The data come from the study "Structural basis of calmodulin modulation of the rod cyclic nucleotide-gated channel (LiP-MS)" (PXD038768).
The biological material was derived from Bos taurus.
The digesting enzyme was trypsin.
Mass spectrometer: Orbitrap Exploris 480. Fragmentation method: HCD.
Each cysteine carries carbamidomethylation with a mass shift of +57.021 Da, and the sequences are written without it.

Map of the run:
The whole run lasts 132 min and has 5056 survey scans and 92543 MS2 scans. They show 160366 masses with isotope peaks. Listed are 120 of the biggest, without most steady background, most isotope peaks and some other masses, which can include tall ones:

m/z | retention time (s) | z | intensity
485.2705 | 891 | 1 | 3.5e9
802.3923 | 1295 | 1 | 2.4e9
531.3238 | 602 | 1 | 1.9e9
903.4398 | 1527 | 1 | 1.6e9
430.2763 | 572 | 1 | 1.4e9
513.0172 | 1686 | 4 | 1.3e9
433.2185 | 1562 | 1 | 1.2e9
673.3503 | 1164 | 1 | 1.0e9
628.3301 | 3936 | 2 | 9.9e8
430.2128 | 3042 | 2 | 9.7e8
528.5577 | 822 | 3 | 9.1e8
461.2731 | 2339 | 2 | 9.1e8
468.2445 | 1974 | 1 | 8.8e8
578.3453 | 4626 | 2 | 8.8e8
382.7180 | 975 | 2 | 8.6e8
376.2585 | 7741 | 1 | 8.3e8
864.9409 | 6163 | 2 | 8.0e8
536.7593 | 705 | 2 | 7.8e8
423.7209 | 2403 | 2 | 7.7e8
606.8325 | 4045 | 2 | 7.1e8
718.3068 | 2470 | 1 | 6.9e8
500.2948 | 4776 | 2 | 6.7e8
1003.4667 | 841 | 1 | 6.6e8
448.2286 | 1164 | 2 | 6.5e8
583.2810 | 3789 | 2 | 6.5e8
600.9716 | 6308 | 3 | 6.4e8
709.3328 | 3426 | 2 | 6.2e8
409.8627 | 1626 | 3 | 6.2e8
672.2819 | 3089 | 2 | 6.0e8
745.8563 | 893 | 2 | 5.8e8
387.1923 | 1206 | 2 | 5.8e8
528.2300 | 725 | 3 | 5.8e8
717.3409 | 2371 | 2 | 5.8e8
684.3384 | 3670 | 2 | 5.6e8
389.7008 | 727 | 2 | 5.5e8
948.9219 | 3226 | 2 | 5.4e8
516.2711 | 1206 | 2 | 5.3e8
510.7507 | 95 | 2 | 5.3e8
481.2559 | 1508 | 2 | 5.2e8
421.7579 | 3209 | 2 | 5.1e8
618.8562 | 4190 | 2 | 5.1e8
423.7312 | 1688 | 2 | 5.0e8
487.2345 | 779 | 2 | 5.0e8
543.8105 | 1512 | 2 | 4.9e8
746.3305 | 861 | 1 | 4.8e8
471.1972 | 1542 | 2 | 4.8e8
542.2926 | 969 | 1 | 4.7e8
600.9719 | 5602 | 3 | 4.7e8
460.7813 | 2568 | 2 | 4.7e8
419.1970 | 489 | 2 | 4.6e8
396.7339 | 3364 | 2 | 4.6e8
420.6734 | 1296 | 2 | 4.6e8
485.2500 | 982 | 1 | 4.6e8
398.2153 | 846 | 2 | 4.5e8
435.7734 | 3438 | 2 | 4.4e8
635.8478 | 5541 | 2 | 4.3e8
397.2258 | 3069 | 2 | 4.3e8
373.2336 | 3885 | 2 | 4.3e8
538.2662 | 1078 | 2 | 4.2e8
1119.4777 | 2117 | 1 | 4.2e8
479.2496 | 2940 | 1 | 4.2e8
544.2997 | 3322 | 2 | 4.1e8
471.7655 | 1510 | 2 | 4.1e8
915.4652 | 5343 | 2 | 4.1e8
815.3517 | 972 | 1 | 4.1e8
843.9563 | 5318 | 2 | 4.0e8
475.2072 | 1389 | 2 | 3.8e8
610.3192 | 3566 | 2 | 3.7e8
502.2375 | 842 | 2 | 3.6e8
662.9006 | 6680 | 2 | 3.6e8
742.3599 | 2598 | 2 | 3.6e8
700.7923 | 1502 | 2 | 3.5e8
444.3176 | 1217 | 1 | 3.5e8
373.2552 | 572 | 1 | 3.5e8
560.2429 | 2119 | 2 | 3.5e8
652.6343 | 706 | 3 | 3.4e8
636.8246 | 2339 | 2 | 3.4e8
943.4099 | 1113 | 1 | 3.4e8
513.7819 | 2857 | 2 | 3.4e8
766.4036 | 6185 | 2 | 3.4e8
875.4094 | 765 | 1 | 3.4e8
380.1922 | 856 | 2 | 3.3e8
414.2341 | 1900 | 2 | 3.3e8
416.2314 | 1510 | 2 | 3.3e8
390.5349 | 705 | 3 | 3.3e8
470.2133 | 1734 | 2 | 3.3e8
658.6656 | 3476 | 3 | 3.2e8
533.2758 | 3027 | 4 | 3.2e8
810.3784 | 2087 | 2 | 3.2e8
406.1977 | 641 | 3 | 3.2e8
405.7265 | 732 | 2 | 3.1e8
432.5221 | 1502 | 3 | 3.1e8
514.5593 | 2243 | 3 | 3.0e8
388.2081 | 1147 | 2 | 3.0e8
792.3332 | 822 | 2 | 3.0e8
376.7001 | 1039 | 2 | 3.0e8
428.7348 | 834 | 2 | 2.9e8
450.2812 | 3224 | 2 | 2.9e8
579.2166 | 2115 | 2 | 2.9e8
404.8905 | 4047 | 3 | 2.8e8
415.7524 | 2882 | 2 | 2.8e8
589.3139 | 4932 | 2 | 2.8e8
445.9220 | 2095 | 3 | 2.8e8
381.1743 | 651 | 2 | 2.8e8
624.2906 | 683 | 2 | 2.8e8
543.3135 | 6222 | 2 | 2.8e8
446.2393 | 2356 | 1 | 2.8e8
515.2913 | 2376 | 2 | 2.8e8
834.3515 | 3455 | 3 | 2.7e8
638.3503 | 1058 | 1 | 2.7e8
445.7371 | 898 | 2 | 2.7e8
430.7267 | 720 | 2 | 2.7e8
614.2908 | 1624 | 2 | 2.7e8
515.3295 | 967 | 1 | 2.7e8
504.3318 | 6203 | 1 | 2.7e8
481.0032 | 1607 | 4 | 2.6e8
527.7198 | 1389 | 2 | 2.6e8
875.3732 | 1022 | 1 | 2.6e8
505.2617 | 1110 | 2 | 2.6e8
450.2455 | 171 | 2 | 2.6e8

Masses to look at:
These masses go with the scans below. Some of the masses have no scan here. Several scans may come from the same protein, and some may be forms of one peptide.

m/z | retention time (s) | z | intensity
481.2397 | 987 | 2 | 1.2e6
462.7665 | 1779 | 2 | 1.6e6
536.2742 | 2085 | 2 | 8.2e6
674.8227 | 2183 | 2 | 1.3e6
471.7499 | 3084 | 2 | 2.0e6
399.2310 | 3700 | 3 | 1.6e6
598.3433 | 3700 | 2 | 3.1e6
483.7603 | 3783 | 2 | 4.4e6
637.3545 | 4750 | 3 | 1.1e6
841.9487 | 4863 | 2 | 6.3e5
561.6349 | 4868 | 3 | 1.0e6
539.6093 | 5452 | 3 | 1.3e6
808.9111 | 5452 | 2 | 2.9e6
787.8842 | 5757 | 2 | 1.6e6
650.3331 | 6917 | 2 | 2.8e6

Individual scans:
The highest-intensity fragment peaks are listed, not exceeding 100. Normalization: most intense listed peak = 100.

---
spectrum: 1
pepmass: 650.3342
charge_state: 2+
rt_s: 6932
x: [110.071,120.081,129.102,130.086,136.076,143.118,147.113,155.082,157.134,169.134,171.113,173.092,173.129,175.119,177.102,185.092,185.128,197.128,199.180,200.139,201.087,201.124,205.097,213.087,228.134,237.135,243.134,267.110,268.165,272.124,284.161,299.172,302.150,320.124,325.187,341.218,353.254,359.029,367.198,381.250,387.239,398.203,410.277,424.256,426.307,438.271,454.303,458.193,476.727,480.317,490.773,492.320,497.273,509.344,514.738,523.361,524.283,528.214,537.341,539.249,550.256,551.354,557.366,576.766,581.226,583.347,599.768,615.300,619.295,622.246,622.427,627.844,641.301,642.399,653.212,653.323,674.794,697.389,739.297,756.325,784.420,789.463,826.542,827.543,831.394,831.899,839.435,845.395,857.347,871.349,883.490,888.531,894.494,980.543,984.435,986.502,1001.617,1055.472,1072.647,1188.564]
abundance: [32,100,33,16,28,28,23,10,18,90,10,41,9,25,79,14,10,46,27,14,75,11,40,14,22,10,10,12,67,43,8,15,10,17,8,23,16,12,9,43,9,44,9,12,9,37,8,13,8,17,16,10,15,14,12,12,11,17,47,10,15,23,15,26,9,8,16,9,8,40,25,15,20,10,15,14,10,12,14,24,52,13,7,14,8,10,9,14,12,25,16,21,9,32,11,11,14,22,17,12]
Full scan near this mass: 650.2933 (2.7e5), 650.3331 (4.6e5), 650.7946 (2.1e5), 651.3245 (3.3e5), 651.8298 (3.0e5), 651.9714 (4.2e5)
Best candidate: GFDPVSTVVHEL
Confidence: almost certain
Protein: Syntaxin-binding protein 3 (STXBP3, A3KMZ0)
Fragment annotation: 110.071: imm(H), 120.081: imm(F), 177.102: a2+, 205.097: b2+, 243.134: y2-H2O+, 284.161: int PVS, 320.124: b3+, 398.203: y3+, 490.773: y9++, 497.273: y4+, 583.347: int PVSTVV, 697.389: y6+, 784.420: y7+, 883.490: y8+, 980.543: y9+

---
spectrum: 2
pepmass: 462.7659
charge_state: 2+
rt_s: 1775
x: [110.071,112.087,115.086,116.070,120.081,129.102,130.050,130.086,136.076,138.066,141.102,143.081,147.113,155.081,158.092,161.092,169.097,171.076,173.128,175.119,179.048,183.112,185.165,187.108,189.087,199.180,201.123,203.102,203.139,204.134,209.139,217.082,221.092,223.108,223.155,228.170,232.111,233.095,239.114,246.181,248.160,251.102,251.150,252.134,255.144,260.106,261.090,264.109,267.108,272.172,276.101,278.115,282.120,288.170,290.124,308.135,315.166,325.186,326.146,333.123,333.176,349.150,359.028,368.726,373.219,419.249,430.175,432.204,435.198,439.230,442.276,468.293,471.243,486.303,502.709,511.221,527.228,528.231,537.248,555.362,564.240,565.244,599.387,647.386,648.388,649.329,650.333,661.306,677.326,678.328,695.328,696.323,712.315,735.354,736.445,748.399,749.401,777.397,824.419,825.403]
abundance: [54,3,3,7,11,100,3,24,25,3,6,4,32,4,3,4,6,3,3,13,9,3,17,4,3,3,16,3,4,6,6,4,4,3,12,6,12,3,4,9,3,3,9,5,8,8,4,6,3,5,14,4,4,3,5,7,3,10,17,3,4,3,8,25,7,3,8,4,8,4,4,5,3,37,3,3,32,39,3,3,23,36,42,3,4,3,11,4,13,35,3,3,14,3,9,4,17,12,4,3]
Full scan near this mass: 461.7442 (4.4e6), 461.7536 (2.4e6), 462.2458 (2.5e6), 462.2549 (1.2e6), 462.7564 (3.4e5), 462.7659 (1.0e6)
Best candidate: STHILTPR
Confidence: almost certain
Protein: Syntaxin-binding protein 3 (STXBP3, A3KMZ0)
Fragment annotation: 110.071: imm(H), 112.087: imm(R-NH3), 158.092: y1-NH3+, 161.092: a2+, 171.076: b2-H2O+, 175.119: y1+, 189.087: b2+, 255.144: y2-NH3+, 272.172: y2+, 308.135: b3-H2O+, 326.146: b3+, 368.726: y6++, 373.219: y3+, 419.249: y7++, 439.230: b4+, 468.293: y4-H2O+, 486.303: y4+, 599.387: y5+, 736.445: y6+

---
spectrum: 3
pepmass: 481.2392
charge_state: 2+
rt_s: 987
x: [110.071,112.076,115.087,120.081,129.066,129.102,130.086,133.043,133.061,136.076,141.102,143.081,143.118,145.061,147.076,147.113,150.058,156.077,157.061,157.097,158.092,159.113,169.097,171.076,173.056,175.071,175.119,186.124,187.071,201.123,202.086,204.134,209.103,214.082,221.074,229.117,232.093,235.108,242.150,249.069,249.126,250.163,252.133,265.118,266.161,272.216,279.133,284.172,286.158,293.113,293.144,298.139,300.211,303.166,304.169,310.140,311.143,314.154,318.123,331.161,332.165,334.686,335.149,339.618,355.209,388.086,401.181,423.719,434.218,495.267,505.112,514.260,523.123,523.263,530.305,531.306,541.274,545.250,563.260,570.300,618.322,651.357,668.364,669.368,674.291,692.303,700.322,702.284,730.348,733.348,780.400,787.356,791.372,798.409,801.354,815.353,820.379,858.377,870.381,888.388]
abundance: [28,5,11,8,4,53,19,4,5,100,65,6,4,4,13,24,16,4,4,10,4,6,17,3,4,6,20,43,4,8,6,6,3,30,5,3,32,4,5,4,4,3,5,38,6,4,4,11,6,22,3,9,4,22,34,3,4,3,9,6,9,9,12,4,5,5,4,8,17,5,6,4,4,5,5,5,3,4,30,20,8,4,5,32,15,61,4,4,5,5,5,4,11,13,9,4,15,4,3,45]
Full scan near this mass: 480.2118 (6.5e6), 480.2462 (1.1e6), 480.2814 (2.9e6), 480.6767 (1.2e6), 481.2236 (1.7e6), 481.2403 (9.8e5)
Best candidate: YEVSQAHK
Confidence: almost certain
Protein: Syntaxin-binding protein 3 (STXBP3, A3KMZ0)
Fragment annotation: 110.071: imm(H), 129.102: y1-H2O+, 130.086: y1-NH3+, 136.076: imm(Y), 147.113: y1+, 265.118: a2+, 266.161: y2-H2O+, 284.172: y2+, 293.113: b2+, 355.209: y3+, 570.300: y5+, 651.357: y6-H2O+, 669.368: y6+, 780.400: y7-H2O+, 798.409: y7+

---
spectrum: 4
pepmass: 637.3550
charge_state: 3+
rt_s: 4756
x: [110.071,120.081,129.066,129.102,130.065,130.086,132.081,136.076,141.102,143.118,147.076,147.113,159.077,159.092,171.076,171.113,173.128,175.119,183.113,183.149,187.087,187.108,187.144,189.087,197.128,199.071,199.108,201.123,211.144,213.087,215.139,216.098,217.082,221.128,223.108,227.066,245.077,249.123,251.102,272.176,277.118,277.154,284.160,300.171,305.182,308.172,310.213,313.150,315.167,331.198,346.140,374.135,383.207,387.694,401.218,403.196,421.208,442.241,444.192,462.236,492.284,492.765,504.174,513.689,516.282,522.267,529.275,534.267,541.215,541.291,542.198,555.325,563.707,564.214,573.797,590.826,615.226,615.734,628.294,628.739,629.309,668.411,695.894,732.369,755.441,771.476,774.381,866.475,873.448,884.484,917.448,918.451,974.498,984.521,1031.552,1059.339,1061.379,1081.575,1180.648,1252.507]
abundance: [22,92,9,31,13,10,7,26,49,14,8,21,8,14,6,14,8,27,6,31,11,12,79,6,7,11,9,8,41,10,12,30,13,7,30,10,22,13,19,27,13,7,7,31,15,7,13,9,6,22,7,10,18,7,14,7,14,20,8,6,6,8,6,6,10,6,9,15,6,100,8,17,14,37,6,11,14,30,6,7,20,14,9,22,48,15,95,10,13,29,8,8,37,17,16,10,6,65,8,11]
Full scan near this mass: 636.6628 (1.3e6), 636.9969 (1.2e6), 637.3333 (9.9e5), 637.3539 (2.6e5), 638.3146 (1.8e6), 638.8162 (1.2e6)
Best candidate: SYLGVPIVPPSQQGKPSR
Confidence: highly likely
Protein: Syntaxin-binding protein 3 (STXBP3, A3KMZ0)
Fragment annotation: 136.076: imm(Y), 175.119: y1+, 223.108: a2+, 251.102: b2+, 403.196: b4-H2O+, 421.208: b4+, 492.765: y9++, 541.291: y10++, 590.826: y11++, 695.894: y13++, 984.521: y9+, 1081.575: y10+, 1180.648: y11+

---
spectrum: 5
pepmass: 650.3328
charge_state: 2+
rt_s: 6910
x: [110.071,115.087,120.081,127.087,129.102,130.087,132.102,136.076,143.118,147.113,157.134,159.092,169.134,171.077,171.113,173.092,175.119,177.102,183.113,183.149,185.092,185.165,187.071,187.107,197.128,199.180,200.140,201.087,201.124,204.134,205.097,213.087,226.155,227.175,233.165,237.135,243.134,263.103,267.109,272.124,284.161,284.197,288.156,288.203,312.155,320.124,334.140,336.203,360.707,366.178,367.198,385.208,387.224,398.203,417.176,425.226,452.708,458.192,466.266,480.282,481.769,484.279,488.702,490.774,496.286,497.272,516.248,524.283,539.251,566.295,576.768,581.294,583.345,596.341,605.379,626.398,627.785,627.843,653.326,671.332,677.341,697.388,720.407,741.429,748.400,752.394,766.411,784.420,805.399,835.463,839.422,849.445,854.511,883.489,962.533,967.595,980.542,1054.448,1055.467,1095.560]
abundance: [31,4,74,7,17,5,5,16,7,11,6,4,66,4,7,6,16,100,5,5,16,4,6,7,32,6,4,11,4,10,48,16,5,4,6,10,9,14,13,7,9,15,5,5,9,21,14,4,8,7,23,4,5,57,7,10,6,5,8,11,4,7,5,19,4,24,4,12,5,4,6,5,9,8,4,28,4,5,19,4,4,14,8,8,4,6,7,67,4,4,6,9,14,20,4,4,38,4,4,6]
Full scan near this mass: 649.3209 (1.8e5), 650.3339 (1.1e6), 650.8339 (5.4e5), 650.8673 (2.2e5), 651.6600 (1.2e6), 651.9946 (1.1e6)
Same precursor as scan 1 and at about the same time. The peaks in common include that scan's b3+, y3+, y4+, y6+, y7+, y8+, y9+ and y9++.
Best candidate: GFDPVSTVVHEL
Confidence: almost certain
Protein: Syntaxin-binding protein 3 (STXBP3, A3KMZ0)
Fragment annotation: 110.071: imm(H), 120.081: imm(F), 132.102: y1+, 169.134: int PV-CO, 177.102: a2+, 183.113: int TV-H2O, 185.092: int DP-CO, 187.107: int VS, 197.128: int PV, 201.124: int TV, 205.097: b2+, 213.087: int DP, 237.135: int VH, 243.134: y2-H2O+, 263.103: int FD, 267.109: int HE, 284.161: int PVS, 288.156: int VST, 312.155: int DPV, 320.124: b3+, 336.203: int VVH, 366.178: int VHE, 385.208: int PVST, 387.224: int VSTV, 398.203: y3+, 417.176: b4+, 481.769: y9-H2O++, 484.279: int PVSTV, 490.774: y9++, 497.272: y4+, 516.248: b5+, 583.345: int PVSTVV, 596.341: y5+, 697.388: y6+, 766.411: y7-H2O+, 784.420: y7+, 883.489: y8+, 962.533: y9-H2O+, 980.542: y9+, 1095.560: y10+

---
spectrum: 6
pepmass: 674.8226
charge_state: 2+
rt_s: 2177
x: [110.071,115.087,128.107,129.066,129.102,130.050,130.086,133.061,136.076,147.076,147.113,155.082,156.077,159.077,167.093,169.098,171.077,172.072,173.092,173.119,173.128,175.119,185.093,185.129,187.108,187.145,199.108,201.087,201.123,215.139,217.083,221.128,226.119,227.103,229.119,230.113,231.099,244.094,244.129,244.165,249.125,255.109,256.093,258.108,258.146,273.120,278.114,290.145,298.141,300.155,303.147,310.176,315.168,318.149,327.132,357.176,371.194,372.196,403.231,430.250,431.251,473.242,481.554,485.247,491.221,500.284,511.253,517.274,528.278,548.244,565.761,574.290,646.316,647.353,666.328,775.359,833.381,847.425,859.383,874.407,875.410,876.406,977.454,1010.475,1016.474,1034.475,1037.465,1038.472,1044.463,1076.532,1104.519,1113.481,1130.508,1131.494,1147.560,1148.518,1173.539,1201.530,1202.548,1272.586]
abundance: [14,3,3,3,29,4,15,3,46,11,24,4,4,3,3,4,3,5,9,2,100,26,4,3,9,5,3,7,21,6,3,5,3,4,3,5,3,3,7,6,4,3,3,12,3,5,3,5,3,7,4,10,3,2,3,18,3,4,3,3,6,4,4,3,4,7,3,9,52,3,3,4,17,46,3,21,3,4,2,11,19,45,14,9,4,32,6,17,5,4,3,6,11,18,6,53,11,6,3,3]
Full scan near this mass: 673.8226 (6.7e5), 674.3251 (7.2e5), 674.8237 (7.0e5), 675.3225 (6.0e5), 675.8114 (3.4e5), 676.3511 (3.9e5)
Best candidate: SINGTTEENLDR
Confidence: almost certain
Protein: Syntaxin-binding protein 3 (STXBP3, A3KMZ0)
Fragment annotation: 159.077: int GT, 172.072: int NG, 173.128: a2+, 175.119: y1+, 201.123: b2+, 229.119: int LD, 231.099: int TE, 244.094: int EN, 273.120: y2-NH3+, 290.145: y2+, 298.141: b3-NH3+, 315.168: b3+, 357.176: int ENL, 403.231: y3+, 517.274: y4+, 565.761: y10-H2O++, 574.290: b6+, 646.316: y5+, 775.359: y6+, 859.383: y7-NH3+, 876.406: y7+, 977.454: y8+, 1016.474: y9-H2O+, 1034.475: y9+, 1130.508: y10-H2O+, 1131.494: y10-NH3+, 1148.518: y10+

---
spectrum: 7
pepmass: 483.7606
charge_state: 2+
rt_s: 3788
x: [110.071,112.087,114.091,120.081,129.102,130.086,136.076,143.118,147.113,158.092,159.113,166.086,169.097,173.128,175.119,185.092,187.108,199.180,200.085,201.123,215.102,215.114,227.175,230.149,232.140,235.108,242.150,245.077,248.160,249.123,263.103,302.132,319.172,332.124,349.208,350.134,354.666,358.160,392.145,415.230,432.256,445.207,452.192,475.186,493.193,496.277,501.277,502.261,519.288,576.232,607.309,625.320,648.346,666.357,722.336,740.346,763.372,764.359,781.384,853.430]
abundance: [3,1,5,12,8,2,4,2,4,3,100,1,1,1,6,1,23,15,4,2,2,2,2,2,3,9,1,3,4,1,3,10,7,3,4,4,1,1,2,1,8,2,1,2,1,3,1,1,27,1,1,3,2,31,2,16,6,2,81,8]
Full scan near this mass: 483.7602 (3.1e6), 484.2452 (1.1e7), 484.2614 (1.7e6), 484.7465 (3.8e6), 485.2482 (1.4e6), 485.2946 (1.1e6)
Best candidate: LLDEFTTK
Confidence: almost certain
Protein: Syntaxin-binding protein 3 (STXBP3, A3KMZ0)
Fragment annotation: 120.081: imm(F), 129.102: y1-H2O+, 130.086: y1-NH3+, 147.113: y1+, 199.180: a2+, 227.175: b2+, 230.149: y2-H2O+, 248.160: y2+, 349.208: y3+, 496.277: y4+, 607.309: y5-H2O+, 625.320: y5+, 722.336: y6-H2O+, 740.346: y6+, 853.430: y7+

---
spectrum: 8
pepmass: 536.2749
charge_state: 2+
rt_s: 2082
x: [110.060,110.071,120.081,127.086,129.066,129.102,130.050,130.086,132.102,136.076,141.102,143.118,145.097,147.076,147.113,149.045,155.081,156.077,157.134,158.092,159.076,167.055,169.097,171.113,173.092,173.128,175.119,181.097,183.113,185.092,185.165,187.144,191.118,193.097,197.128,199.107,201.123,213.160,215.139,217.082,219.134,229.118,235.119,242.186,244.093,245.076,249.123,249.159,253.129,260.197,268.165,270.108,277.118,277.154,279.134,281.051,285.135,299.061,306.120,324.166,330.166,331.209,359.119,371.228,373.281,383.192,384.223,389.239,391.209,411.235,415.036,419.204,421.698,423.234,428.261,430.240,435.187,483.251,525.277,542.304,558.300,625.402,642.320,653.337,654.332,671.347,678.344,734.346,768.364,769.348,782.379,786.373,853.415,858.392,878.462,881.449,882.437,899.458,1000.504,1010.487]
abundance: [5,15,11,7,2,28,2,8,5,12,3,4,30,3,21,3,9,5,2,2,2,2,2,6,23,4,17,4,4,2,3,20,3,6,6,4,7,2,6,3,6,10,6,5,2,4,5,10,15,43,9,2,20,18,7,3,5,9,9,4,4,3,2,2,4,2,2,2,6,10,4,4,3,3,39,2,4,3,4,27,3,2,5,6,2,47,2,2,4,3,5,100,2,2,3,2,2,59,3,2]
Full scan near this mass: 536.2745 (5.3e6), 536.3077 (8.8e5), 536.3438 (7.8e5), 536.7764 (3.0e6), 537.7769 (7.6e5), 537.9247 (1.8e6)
Best candidate: ATLDENPGVR
Confidence: almost certain
Protein: Syntaxin-binding protein 3 (STXBP3, A3KMZ0)
Fragment annotation: 145.097: a2+, 155.081: b2-H2O+, 158.092: y1-NH3+, 173.092: b2+, 175.119: y1+, 187.144: int TL-CO, 197.128: int TL-H2O, 201.123: int LD-CO, 215.139: int TL, 217.082: int DE-CO, 229.118: int LD, 244.093: int EN, 245.076: int DE, 268.165: b3-H2O+, 330.166: int TLD, 331.209: y3+, 359.119: int DEN, 383.192: b4-H2O+, 411.235: y4-NH3+, 428.261: y4+, 525.277: y5-NH3+, 542.304: y5+, 653.337: y6-H2O+, 671.347: y6+, 768.364: y7-H2O+, 769.348: y7-NH3+, 786.373: y7+, 881.449: y8-H2O+, 882.437: y8-NH3+, 899.458: y8+, 1000.504: y9+

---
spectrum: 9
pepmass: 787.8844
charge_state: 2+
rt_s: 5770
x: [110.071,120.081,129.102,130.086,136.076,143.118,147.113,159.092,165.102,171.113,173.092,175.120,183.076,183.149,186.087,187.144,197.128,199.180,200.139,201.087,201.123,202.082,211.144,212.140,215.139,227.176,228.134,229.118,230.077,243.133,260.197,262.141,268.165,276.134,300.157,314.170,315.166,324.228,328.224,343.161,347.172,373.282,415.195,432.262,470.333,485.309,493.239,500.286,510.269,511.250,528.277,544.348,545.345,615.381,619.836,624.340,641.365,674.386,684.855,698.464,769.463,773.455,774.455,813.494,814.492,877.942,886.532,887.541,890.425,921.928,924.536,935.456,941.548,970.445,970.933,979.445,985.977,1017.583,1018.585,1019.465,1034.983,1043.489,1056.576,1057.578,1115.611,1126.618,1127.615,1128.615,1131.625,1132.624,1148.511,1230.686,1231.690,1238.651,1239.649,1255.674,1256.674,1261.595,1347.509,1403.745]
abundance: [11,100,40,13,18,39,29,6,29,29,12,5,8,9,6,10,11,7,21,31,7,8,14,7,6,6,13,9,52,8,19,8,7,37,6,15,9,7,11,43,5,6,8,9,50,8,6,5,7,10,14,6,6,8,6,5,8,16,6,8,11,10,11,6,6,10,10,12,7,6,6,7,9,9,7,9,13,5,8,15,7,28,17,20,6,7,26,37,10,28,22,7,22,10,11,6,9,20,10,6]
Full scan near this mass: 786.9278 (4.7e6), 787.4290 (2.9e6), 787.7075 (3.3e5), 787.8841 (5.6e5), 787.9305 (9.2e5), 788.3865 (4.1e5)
Best candidate: EAILEEDDDLWVK
Confidence: highly likely
Protein: Syntaxin-binding protein 3 (STXBP3, A3KMZ0)
Fragment annotation: 129.102: y1-H2O+, 130.086: y1-NH3+, 147.113: y1+, 159.092: imm(W), 173.092: a2+, 183.076: b2-H2O+, 201.087: b2+, 314.170: b3+, 432.262: y3+, 545.345: y4+, 890.425: y7+, 1019.465: y8+, 1148.511: y9+, 1261.595: y10+

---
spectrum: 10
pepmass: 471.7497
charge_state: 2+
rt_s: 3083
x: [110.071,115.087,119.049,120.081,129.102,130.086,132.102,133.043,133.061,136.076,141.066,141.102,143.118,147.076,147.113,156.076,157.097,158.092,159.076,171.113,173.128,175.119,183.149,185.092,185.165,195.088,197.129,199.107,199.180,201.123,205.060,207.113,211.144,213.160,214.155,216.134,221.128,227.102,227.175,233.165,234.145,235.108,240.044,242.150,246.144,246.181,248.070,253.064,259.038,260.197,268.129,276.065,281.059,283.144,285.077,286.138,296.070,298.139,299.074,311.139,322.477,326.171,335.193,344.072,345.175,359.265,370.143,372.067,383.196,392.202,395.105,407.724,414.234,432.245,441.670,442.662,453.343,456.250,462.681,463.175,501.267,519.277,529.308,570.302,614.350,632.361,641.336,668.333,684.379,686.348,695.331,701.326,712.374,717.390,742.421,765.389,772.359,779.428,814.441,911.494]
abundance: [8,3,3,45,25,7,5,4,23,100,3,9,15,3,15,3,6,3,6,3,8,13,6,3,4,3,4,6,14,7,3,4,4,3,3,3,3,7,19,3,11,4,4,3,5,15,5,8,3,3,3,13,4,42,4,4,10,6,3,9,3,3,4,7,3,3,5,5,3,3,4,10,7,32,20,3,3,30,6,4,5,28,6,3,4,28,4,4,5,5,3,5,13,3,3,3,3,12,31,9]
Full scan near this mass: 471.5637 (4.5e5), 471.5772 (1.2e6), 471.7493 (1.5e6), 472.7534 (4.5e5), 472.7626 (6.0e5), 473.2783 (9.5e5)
Best candidate: YFISPTSK
Confidence: almost certain
Protein: Syntaxin-binding protein 3 (STXBP3, A3KMZ0)
Fragment annotation: 120.081: imm(F), 129.102: y1-H2O+, 130.086: y1-NH3+, 136.076: imm(Y), 147.113: y1+, 216.134: y2-H2O+, 234.145: y2+, 268.129: int SPT-H2O, 283.144: a2+, 286.138: int SPT, 311.139: b2+, 335.193: y3+, 414.234: y4-H2O+, 432.245: y4+, 501.267: y5-H2O+, 519.277: y5+, 614.350: y6-H2O+, 632.361: y6+, 779.428: y7+

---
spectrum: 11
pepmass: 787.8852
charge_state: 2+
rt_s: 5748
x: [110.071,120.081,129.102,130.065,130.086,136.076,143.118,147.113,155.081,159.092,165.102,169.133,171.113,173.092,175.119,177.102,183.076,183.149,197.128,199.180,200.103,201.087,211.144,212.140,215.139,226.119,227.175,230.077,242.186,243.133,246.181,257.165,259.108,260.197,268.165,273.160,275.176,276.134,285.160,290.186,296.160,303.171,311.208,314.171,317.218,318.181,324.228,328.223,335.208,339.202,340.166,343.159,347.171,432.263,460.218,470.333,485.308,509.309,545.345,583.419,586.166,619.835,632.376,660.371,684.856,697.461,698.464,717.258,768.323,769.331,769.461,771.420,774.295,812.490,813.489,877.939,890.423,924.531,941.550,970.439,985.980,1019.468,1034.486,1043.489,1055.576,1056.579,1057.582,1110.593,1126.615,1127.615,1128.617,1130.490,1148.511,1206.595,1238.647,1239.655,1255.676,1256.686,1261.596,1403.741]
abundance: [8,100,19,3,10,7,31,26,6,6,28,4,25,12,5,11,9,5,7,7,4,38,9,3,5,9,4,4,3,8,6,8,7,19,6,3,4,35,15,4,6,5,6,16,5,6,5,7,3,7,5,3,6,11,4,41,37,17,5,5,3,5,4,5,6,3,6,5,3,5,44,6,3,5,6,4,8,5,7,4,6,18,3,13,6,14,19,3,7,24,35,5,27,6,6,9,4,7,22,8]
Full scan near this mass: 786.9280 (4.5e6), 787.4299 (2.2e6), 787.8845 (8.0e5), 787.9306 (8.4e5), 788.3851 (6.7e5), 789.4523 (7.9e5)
Same precursor as scan 9 and at about the same time. Shared peaks include that scan's b3+, y1+, y3+, y4+, y7+, y8+, y9+ and y10+.
Best candidate: EAILEEDDDLWVK
Confidence: almost certain
Protein: Syntaxin-binding protein 3 (STXBP3, A3KMZ0)
Fragment annotation: 129.102: y1-H2O+, 130.086: y1-NH3+, 147.113: y1+, 159.092: imm(W), 173.092: a2+, 183.076: b2-H2O+, 201.087: b2+, 246.181: y2+, 296.160: b3-H2O+, 314.171: b3+, 432.263: y3+, 545.345: y4+, 660.371: y5+, 890.423: y7+, 1019.468: y8+, 1148.511: y9+, 1261.596: y10+

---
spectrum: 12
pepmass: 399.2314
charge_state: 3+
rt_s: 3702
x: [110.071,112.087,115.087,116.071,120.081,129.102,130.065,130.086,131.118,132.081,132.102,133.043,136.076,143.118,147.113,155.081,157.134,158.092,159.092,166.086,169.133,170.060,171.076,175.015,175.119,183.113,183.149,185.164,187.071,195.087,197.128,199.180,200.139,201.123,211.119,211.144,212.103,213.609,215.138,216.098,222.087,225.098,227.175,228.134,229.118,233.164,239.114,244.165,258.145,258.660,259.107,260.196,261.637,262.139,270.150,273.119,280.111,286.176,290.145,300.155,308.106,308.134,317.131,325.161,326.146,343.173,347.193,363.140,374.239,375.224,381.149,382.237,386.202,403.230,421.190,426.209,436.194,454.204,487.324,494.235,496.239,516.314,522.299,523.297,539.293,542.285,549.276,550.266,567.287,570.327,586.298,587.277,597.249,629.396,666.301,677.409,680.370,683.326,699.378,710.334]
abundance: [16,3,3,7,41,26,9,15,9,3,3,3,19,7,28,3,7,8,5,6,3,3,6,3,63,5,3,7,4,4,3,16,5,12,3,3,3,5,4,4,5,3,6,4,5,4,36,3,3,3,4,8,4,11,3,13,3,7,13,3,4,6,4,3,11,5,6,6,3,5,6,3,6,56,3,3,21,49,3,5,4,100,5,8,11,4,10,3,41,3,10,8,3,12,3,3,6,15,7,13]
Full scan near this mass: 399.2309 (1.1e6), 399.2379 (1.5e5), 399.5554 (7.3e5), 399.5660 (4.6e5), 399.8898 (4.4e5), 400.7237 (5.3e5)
Best candidate: THSQLIIIDR
Confidence: almost certain
Protein: Syntaxin-binding protein 3 (STXBP3, A3KMZ0)
Fragment annotation: 110.071: imm(H), 112.087: imm(R-NH3), 158.092: y1-NH3+, 175.119: y1+, 199.180: int LI-CO, 201.123: int ID-CO, 211.119: a2+, 216.098: int SQ, 225.098: int HS, 227.175: int LI, 229.118: int ID, 239.114: b2+, 258.660: y4++, 273.119: y2-NH3+, 290.145: y2+, 308.134: b3-H2O+, 326.146: b3+, 386.202: y3-NH3+, 403.230: y3+, 426.209: a4+, 436.194: b4-H2O+, 454.204: b4+, 516.314: y4+, 539.293: a5+, 549.276: b5-H2O+, 550.266: b5-NH3+, 567.287: b5+, 629.396: y5+, 680.370: b6+

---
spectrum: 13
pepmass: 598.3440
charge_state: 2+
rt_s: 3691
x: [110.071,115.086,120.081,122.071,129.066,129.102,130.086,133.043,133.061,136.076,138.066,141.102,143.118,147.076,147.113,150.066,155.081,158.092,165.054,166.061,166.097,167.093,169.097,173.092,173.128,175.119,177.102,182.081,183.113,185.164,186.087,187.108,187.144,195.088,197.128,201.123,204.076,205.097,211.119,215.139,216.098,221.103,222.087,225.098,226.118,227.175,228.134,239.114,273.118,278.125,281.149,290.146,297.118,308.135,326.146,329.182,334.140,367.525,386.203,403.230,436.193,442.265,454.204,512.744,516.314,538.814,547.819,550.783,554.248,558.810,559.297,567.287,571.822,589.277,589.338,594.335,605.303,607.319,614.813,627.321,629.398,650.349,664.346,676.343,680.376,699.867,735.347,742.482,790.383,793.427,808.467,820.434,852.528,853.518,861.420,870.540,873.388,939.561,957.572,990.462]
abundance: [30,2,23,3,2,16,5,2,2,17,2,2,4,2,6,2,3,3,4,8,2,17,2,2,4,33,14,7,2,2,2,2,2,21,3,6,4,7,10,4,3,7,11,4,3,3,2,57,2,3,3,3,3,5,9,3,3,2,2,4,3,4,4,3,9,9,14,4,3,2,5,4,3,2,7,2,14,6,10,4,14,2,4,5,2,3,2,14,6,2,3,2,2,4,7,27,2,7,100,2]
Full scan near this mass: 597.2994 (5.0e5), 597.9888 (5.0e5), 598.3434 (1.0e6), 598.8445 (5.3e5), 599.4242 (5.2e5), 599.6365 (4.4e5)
The same neutral mass as scan 12, in a different charge state and at about the same time. Recurring here: that scan's b4+, b5+, b6+, y1+, y2+, y3+, y4+ and y5+.
Best candidate: THSQLIIIDR
Confidence: almost certain
Protein: Syntaxin-binding protein 3 (STXBP3, A3KMZ0)
Fragment annotation: 110.071: imm(H), 158.092: y1-NH3+, 175.119: y1+, 211.119: a2+, 216.098: int SQ, 221.103: b2-H2O+, 225.098: int HS, 227.175: int LI, 239.114: b2+, 273.118: y2-NH3+, 290.146: y2+, 308.135: b3-H2O+, 326.146: b3+, 329.182: int SQL, 386.203: y3-NH3+, 403.230: y3+, 436.193: b4-H2O+, 442.265: int SQLI, 454.204: b4+, 516.314: y4+, 538.814: y9-H2O++, 547.819: y9++, 567.287: b5+, 589.338: precursor-H2O++, 629.398: y5+, 680.376: b6+, 742.482: y6+, 852.528: y7-H2O+, 853.518: y7-NH3+, 870.540: y7+, 939.561: y8-H2O+, 957.572: y8+

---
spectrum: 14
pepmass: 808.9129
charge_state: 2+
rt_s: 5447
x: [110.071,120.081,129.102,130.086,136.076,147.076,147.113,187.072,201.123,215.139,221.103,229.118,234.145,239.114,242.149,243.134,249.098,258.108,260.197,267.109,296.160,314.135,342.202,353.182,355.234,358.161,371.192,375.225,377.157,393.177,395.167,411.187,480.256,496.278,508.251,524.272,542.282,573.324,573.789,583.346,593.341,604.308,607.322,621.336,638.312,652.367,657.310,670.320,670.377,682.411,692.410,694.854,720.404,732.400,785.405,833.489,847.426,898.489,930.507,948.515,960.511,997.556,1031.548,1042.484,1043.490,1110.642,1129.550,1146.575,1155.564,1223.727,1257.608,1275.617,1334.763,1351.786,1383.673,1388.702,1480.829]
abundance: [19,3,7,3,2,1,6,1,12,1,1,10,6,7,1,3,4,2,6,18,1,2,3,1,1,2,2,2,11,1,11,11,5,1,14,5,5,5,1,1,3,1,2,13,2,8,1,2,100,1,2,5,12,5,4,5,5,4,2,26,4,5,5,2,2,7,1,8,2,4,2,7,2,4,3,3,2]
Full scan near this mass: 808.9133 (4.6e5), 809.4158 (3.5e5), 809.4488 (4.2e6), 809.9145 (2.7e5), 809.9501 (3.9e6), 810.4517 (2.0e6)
Best candidate: DILEDAIDNRLDSK
Confidence: almost certain
Protein: Syntaxin-binding protein 3 (STXBP3, A3KMZ0)
Fragment annotation: 129.102: y1-H2O+, 130.086: y1-NH3+, 147.113: y1+, 201.123: a2+, 229.118: b2+, 234.145: y2+, 342.202: b3+, 358.161: int LED, 573.789: y10++, 638.312: y11++, 657.310: b6+, 694.854: y12++, 732.400: y6+, 847.426: y7+, 960.511: y8+, 1031.548: y9+, 1129.550: y10-NH3+, 1146.575: y10+, 1155.564: b10+, 1257.608: y11-H2O+, 1275.617: y11+, 1383.673: b12+, 1388.702: y12+
Likely interfering peptide: HEQILVLDPPTDLK, 2+, precursor 809.45. Ions: 260.197: y2+, 267.109: b2+, 375.225: y3+, 395.167: b3+, 508.251: b4+, 573.324: y5+, 621.336: b5+, 670.377: y6+, 720.404: b6+, 785.405: y7+, 833.489: b7+, 898.489: y8+, 948.515: b8+, 997.556: y9+, 1110.642: y10+, 1223.727: y11+, 1351.786: y12+, 1480.829: y13+

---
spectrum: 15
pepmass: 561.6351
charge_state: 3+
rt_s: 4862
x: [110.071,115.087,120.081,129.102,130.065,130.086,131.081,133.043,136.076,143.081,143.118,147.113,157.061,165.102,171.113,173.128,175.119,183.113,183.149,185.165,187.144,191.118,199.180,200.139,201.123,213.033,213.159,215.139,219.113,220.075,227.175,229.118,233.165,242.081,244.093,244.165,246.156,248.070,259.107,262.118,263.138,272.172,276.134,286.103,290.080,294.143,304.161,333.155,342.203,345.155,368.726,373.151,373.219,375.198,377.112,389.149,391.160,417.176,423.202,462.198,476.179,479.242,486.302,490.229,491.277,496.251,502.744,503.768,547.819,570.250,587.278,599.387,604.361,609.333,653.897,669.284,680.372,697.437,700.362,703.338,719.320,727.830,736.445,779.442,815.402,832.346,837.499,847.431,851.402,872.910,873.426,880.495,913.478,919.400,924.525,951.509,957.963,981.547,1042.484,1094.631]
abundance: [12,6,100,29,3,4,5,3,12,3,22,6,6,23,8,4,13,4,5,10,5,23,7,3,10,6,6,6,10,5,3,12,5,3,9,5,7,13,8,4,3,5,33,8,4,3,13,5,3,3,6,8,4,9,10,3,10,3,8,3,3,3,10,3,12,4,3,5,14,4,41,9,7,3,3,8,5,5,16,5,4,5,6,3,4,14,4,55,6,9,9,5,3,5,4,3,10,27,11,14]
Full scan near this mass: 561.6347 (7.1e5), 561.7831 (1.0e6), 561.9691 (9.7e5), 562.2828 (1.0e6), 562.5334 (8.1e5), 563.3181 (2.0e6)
Relative to scan 2, the neutral mass is about 758.37 Da heavier. The peaks in common include that scan's y1+, y2+, y3+, y4+, y5+, y6+ and y6++.
Best candidate: SCEVIIGSTHILTPR
Confidence: almost certain
Protein: Syntaxin-binding protein 3 (STXBP3, A3KMZ0)
Fragment annotation: 110.071: imm(H), 133.043: imm(C(cam)), 175.119: y1+, 220.075: a2+, 248.070: b2+, 272.172: y2+, 368.726: y6++, 373.219: y3+, 377.112: b3+, 476.179: b4+, 486.302: y4+, 491.277: y9++, 547.819: y10++, 599.387: y5+, 604.361: y11++, 653.897: y12++, 736.445: y6+, 837.499: y7+, 924.525: y8+, 981.547: y9+, 1094.631: y10+

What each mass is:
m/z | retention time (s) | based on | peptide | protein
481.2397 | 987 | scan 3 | YEVSQAHK | STXBP3
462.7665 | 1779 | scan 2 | STHILTPR | STXBP3
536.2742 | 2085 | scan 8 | ATLDENPGVR | STXBP3
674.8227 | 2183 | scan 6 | SINGTTEENLDR | STXBP3
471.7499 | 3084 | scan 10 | YFISPTSK | STXBP3
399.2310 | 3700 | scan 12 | THSQLIIIDR | STXBP3
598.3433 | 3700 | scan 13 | THSQLIIIDR | STXBP3
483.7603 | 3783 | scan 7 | LLDEFTTK | STXBP3
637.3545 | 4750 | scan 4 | SYLGVPIVPPSQQGKPSR | STXBP3
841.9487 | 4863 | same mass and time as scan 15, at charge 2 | SCEVIIGSTHILTPR | STXBP3
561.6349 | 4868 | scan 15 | SCEVIIGSTHILTPR | STXBP3
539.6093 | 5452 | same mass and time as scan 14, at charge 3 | DILEDAIDNRLDSK | STXBP3
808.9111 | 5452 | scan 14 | DILEDAIDNRLDSK | STXBP3
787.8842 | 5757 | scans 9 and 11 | EAILEEDDDLWVK | STXBP3
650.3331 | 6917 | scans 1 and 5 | GFDPVSTVVHEL | STXBP3

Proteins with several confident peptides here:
- Scans 1, 2, 3, 4, 5, 6, 7, 8, 9, 10, 11, 12, 13, 14 and 15: 12 peptides of Syntaxin-binding protein 3 (STXBP3, A3KMZ0). These scans cover residues 36-43, 79-86, 186-195, 231-252, 279-291, 414-425, 443-460, 480-493 and 548-570 of its 592 residues.